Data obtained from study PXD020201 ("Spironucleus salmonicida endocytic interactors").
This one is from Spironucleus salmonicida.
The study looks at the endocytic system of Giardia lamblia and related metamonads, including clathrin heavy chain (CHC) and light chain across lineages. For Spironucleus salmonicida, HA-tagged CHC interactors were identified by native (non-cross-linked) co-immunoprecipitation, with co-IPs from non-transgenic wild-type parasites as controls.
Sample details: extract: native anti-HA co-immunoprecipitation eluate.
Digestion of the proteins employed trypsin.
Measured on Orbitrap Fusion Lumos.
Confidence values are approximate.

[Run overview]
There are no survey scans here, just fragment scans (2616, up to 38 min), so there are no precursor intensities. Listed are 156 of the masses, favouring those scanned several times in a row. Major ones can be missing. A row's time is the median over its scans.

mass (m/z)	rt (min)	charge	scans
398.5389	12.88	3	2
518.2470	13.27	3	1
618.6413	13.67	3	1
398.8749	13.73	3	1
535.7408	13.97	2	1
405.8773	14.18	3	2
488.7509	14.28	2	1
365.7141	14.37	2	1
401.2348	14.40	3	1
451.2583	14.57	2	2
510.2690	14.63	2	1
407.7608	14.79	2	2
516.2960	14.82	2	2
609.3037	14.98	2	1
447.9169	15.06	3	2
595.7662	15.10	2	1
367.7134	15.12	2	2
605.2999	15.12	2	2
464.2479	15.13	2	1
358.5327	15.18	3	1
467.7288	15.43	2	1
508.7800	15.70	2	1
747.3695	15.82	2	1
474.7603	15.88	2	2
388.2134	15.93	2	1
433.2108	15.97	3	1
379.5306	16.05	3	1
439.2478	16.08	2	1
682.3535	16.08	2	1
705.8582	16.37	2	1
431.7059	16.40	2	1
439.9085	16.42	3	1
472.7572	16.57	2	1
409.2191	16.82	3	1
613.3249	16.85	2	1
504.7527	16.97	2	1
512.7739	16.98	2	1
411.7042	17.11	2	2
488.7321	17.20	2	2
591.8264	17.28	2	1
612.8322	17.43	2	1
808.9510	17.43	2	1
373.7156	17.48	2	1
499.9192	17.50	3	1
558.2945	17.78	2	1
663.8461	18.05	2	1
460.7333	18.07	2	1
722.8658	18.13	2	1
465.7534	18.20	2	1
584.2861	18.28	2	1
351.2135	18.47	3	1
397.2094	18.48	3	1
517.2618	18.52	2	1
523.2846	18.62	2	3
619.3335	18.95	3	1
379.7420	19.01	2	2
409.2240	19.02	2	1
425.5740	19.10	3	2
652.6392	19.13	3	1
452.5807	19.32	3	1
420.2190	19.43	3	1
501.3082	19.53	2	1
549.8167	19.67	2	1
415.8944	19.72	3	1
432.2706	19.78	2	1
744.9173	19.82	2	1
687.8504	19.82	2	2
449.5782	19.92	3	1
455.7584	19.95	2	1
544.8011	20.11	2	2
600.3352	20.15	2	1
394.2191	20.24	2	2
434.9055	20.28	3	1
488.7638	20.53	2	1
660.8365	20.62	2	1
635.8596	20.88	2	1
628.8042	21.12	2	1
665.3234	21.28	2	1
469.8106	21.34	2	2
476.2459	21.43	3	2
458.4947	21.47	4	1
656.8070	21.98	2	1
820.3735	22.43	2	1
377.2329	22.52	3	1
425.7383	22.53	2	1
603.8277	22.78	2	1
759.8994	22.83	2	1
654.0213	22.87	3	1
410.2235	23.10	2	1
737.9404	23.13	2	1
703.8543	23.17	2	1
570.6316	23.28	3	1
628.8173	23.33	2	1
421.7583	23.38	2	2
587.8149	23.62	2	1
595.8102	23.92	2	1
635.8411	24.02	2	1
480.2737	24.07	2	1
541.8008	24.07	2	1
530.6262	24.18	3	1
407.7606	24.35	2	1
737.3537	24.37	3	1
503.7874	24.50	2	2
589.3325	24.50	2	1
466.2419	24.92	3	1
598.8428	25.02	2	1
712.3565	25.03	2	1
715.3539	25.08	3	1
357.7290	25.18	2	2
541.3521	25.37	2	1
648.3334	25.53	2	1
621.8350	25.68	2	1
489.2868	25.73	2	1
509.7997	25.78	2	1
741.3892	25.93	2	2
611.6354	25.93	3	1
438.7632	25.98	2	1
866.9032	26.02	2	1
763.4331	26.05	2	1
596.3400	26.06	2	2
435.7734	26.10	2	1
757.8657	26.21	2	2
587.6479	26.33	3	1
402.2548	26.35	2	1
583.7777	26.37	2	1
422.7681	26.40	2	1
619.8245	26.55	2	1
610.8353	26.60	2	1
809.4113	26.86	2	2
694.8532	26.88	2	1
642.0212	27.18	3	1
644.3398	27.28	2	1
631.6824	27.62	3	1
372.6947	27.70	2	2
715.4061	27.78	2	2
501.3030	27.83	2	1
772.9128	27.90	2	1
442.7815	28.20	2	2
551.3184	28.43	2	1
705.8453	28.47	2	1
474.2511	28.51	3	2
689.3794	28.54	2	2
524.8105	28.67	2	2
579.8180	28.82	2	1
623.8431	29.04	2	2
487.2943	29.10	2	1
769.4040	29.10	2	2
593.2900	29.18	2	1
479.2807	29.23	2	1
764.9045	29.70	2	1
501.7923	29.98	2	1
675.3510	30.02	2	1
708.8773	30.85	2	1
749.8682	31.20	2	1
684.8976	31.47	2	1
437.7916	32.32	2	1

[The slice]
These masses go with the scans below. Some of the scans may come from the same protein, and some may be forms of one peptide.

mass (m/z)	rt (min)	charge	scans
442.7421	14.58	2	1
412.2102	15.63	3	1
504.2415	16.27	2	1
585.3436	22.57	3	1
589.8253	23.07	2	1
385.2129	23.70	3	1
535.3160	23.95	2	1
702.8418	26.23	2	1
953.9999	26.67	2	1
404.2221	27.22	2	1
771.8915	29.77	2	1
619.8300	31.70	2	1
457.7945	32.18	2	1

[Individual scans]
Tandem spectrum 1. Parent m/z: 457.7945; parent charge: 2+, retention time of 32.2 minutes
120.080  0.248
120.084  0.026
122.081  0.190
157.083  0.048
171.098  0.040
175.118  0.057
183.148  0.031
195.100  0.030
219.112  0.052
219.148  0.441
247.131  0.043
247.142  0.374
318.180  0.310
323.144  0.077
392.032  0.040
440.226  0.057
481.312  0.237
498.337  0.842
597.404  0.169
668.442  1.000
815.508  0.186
Best candidate: VFAVPLLR - 99%
From: Uridine kinase (SS50377_10786, V6LXG7)
Assigned peaks: 175.118 = y(1) +R; 498.337 = y(4) +PLL; 597.404 = y(5) +V; 668.442 = y(6) +A; 815.508 = y(7) +F; 247.142 = b(2) +VF; 318.180 = b(3) +A; 481.312 = y(4)-NH3; 219.148 = a(2); 219.112 = int. FA; 120.080 = Imm-F

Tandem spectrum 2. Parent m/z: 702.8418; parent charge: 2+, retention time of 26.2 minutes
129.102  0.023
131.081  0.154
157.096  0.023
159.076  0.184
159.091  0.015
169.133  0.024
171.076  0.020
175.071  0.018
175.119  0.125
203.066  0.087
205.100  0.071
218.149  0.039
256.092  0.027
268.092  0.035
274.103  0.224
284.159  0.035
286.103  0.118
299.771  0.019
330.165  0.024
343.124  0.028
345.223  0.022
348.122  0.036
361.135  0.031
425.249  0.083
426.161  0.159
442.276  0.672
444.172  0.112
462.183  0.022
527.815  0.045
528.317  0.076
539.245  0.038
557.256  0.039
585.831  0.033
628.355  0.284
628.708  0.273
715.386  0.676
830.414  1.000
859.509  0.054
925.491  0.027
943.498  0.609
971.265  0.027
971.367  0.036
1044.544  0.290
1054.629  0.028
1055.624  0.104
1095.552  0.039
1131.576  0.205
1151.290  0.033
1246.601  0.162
Best candidate: SADSTLDSWPAVR - 99%
From: Uridine kinase (SS50377_10786, V6LXG7)
Assigned peaks: 175.119 = y(1) +R; 345.223 = y(3) +AV; 442.276 = y(4) +P; 628.355 = y(5) +W; 715.386 = y(6) +S; 830.414 = y(7) +D; 943.498 = y(8) +L; 1044.544 = y(9) +T; 1131.576 = y(10) +S; 1246.601 = y(11) +D; 159.076 = b(2) +SA; 274.103 = b(3) +D; 361.135 = b(4) +S; 462.183 = b(5) +T; 425.249 = y(4)-NH3; 925.491 = y(8)-H2O; 256.092 = b(3)-H2O; 343.124 = b(4)-H2O; 444.172 = b(5)-H2O; 557.256 = b(6)-H2O; 131.081 = a(2); 175.071 = int. DS-CO; 203.066 = int. DS; 330.165 = int. TLD; 159.091 = Imm-W

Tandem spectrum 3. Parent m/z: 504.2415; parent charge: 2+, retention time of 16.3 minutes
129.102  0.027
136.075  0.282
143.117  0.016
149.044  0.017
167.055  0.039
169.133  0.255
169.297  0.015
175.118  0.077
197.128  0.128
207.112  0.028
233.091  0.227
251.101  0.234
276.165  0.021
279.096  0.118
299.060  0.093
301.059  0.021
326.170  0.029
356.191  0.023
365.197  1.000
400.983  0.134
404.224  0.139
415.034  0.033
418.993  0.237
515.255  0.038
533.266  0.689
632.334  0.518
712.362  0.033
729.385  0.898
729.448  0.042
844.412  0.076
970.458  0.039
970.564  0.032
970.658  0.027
Best candidate: YDPVEQTR - 99%
From: Elongator complex protein 3 (SS50377_10392, V6LX38)
Assigned peaks: 175.118 = y(1) +R; 276.165 = y(2) +T; 404.224 = y(3) +Q; 533.266 = y(4) +E; 632.334 = y(5) +V; 729.385 = y(6) +P; 365.197 = y(6)++; 844.412 = y(7) +D; 279.096 = b(2) +YD; 515.255 = y(4)-H2O; 712.362 = y(6)-NH3; 356.191 = y(6)-H2O++; 251.101 = a(2); 169.133 = int. PV-CO; 197.128 = int. PV; 326.170 = int. PVE; 136.075 = Imm-Y

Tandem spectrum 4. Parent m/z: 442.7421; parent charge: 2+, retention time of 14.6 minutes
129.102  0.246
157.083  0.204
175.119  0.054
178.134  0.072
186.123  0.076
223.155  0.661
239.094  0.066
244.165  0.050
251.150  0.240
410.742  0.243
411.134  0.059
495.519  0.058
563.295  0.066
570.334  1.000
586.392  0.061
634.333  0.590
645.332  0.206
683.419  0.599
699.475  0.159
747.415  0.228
Best candidate: HIAQM[Oxidation]LR - 90%
From: Elongator complex protein 3 (SS50377_10392, V6LX38)
Assigned peaks: 175.119 = y(1) +R; 563.295 = y(4) +QM[Oxidation]L; 634.333 = y(5) +A; 747.415 = y(6) +I; 251.150 = b(2) +HI; 570.334 = y(5)-CH4SO; 683.419 = y(6)-CH4SO; 223.155 = a(2); 410.742 = precursor-CH4SO++

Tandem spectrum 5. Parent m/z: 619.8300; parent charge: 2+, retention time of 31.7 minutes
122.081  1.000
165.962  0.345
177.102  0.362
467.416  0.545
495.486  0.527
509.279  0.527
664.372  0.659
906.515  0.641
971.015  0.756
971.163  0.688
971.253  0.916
Best candidate: GFQELFTQIR - 60%
From: Elongator complex protein 3 (SS50377_10392, V6LX38), if the peptide is right
Assigned peaks: 664.372 = y(5); 906.515 = y(7) +EL; 509.279 = y(8)-NH3++; 177.102 = a(2)

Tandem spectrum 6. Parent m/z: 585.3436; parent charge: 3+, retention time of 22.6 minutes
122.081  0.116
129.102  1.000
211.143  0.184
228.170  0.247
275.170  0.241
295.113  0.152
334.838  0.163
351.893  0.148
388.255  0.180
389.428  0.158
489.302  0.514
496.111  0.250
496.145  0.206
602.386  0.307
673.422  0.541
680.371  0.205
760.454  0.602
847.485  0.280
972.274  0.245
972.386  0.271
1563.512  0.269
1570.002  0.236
Best candidate: VKPLLNQNSSAITIQK - 99%
From: Kinesin (SS50377_18783, V6LDF9)
Assigned peaks: 275.170 = y(2) +QK; 388.255 = y(3) +I; 489.302 = y(4) +T; 602.386 = y(5) +I; 673.422 = y(6) +A; 760.454 = y(7) +S; 847.485 = y(8) +S; 228.170 = b(2) +VK; 129.102 = y(1)-H2O; 211.143 = b(2)-NH3; 680.371 = int. PLLNQN

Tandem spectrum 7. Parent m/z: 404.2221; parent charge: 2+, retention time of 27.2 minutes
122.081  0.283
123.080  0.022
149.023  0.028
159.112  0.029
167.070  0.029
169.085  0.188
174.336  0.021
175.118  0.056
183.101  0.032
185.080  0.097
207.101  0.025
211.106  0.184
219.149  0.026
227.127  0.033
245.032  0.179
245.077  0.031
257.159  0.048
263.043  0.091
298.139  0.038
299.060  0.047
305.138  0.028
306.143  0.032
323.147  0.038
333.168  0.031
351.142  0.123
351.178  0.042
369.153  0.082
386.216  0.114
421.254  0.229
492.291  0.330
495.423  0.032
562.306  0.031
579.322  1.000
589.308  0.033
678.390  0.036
Best candidate: [Acetyl]-SVSAFVR - 99%
From: Kinesin (SS50377_18783, V6LDF9)
Assigned peaks: 175.118 = y(1) +R; 421.254 = y(3) +FV; 492.291 = y(4) +A; 579.322 = y(5) +S; 678.390 = y(6) +V; 257.159 = y(2)-NH3; 211.106 = b(2)-H2O; 298.139 = b(3)-H2O; 306.143 = int. SAF

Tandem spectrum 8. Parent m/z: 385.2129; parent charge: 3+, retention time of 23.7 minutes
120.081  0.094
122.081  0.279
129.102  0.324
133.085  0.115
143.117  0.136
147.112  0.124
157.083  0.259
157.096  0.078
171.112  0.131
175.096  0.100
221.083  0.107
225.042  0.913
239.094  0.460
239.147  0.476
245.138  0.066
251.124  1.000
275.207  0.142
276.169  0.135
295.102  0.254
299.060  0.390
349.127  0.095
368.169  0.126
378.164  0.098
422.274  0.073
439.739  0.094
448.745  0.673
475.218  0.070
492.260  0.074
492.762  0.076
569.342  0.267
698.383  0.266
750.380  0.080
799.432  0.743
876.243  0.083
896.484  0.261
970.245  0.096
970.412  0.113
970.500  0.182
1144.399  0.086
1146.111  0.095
Best candidate: VASPTEFFKK - 99%
From: Uncharacterized protein (SS50377_10536, V6LZX3)
Assigned peaks: 147.112 = y(1) +K; 275.207 = y(2) +K; 422.274 = y(3) +F; 569.342 = y(4) +F; 698.383 = y(5) +E; 799.432 = y(6) +T; 896.484 = y(7) +P; 448.745 = y(7)++; 492.260 = y(8)++ +S; 171.112 = b(2) +VA; 129.102 = y(1)-H2O; 439.739 = y(7)-H2O++; 143.117 = a(2); 378.164 = int. TEF; 475.218 = int. PTEF; 750.380 = int. PTEFFK; 120.081 = Imm-F; 492.762 = y(8)++ 13C

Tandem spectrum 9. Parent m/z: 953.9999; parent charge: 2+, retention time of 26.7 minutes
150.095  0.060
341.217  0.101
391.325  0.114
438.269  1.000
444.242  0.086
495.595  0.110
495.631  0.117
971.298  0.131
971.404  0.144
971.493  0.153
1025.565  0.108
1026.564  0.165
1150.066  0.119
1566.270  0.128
Best candidate: AVGASGPGEGVPDVYIPPPK - 60%
From: EF-hand domain-containing protein (SS50377_10286, V6M015), if the peptide is right
Assigned peaks: 341.217 = y(3) +PPK; 438.269 = y(4) +P; 1025.565 = y(9)

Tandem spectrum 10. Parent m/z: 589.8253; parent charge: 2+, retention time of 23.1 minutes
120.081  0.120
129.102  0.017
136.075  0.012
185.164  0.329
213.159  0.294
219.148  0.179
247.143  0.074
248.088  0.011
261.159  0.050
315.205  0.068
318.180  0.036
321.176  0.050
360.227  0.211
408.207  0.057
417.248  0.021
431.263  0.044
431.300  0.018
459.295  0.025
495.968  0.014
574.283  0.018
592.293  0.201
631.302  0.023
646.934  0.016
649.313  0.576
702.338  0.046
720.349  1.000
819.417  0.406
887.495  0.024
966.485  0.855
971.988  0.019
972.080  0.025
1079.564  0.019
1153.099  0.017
Best candidate: VIFVAGPSSSSK - 99%
From: Uridine kinase (SS50377_10786, V6LXG7)
Assigned peaks: 321.176 = y(3) +SSK; 408.207 = y(4) +S; 592.293 = y(6) +PS; 649.313 = y(7) +G; 720.349 = y(8) +A; 819.417 = y(9) +V; 966.485 = y(10) +F; 1079.564 = y(11) +I; 213.159 = b(2) +VI; 360.227 = b(3) +F; 459.295 = b(4) +V; 129.102 = y(1)-H2O; 574.283 = y(6)-H2O; 631.302 = y(7)-H2O; 702.338 = y(8)-H2O; 185.164 = a(2); 431.300 = a(4); 219.148 = int. FV-CO; 247.143 = int. FV; 261.159 = int. IF; 318.180 = int. FVA; 431.263 = int. IFVA; 120.081 = Imm-F

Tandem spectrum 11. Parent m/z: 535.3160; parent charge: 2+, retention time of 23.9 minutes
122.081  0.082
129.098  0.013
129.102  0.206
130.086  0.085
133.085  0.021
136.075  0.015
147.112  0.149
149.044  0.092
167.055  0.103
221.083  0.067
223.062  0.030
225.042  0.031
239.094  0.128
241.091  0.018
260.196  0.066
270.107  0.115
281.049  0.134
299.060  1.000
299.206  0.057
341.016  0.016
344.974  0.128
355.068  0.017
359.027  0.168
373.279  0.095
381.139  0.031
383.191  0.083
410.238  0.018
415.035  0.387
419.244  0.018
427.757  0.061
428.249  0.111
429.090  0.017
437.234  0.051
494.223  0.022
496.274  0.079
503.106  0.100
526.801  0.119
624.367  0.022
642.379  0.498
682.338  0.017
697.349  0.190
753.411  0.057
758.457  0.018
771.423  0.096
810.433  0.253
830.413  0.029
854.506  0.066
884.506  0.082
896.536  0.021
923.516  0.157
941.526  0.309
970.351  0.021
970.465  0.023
Best candidate: KGIEPGDLLK - 99%
From: Uncharacterized protein (SS50377_10536, V6LZX3)
Assigned peaks: 147.112 = y(1) +K; 260.196 = y(2) +L; 373.279 = y(3) +L; 642.379 = y(6) +PGD; 771.423 = y(7) +E; 884.506 = y(8) +I; 941.526 = y(9) +G; 299.206 = b(3) +KGI; 428.249 = b(4) +E; 697.349 = b(7) +PGD; 810.433 = b(8) +L; 923.516 = b(9) +L; 129.102 = y(1)-H2O; 130.086 = y(1)-NH3; 624.367 = y(6)-H2O; 753.411 = y(7)-H2O; 410.238 = b(4)-H2O; 526.801 = precursor-NH3++; 270.107 = int. PGD; 383.191 = int. PGDL; 496.274 = int. PGDLL

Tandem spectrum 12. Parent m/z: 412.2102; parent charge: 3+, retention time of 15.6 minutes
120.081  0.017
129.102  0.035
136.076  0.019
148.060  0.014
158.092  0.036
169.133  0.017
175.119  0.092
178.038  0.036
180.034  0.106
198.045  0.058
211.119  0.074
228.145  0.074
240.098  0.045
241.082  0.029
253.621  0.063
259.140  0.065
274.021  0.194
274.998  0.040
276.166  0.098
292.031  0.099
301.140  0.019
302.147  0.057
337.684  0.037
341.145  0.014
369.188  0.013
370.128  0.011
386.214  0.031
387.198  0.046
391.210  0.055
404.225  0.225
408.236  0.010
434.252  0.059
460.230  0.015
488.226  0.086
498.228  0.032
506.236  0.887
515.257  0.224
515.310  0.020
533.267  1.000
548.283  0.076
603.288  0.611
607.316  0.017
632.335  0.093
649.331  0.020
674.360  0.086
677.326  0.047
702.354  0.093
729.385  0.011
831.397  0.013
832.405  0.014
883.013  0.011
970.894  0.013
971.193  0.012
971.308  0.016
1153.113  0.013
Compared with scan 3, this peptide measures about 227.14 Da heavier. Shared peaks include scan 3's y(1), y(2), y(3), y(4), y(5) and y(6). Shifted by that mass: that scan's b(2) to 506.236 (b(4) here).
Best candidate: ARYDPVEQTR - 99%
From: Elongator complex protein 3 (SS50377_10392, V6LX38)
Assigned peaks: 175.119 = y(1) +R; 276.166 = y(2) +T; 404.225 = y(3) +Q; 533.267 = y(4) +E; 632.335 = y(5) +V; 729.385 = y(6) +P; 228.145 = b(2) +AR; 391.210 = b(3) +Y; 506.236 = b(4) +D; 253.621 = b(4)++; 603.288 = b(5) +P; 302.147 = b(5)++; 702.354 = b(6) +V; 831.397 = b(7) +E; 158.092 = y(1)-NH3; 259.140 = y(2)-NH3; 386.214 = y(3)-H2O; 387.198 = y(3)-NH3; 515.257 = y(4)-H2O; 211.119 = b(2)-NH3; 488.226 = b(4)-H2O; 674.360 = a(6); 136.076 = Imm-Y; 832.405 = b(7) 13C

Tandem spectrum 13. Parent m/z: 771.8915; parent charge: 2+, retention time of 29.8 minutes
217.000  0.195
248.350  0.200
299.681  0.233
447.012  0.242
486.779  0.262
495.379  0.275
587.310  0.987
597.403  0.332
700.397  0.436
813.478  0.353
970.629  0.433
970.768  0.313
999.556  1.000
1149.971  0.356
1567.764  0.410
Best candidate: EGEDIWILPNQTK - 90%
From: Uridine kinase (SS50377_10786, V6LXG7)
Assigned peaks: 587.310 = y(5); 700.397 = y(6) +L; 813.478 = y(7) +I; 999.556 = y(8) +W

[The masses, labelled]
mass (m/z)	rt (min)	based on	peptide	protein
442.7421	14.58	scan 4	HIAQM[Oxidation]LR	Elongator complex protein 3 (V6LX38)
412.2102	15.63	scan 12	ARYDPVEQTR	Elongator complex protein 3 (V6LX38)
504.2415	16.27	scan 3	YDPVEQTR	Elongator complex protein 3 (V6LX38)
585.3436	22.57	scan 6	VKPLLNQNSSAITIQK	Kinesin (V6LDF9)
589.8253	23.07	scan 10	VIFVAGPSSSSK	Uridine kinase (V6LXG7)
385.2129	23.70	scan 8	VASPTEFFKK	Uncharacterized protein (V6LZX3)
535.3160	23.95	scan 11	KGIEPGDLLK	Uncharacterized protein (V6LZX3)
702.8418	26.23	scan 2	SADSTLDSWPAVR	Uridine kinase (V6LXG7)
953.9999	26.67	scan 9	AVGASGPGEGVPDVYIPPPK (uncertain)	EF-hand domain-containing protein (V6M015), if the peptide is right
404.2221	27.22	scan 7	[Acetyl]-SVSAFVR	Kinesin (V6LDF9)
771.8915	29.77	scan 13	EGEDIWILPNQTK	Uridine kinase (V6LXG7)
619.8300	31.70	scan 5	GFQELFTQIR (uncertain)	Elongator complex protein 3 (V6LX38), if the peptide is right
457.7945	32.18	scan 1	VFAVPLLR	Uridine kinase (V6LXG7)

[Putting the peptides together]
- Scans 1, 2, 10 and 13: 4 peptides of Uridine kinase (SS50377_10786, V6LXG7). These scans cover residues 370-381, 536-561 and 579-586 of its 637 residues.
- Scans 3, 4 and 12: 3 peptides of Elongator complex protein 3 (SS50377_10392, V6LX38). These scans cover residues 125-134 and 216-222 of its 554 residues. Scan 5 may belong here too.
- Scans 6 and 7: 2 peptides of Kinesin (SS50377_18783, V6LDF9). These scans cover residues 2-24 of its 650 residues.
- Scans 8 and 11: 2 peptides of Uncharacterized protein (SS50377_10536, V6LZX3). These scans cover residues 311-320 and 456-465 of its 887 residues.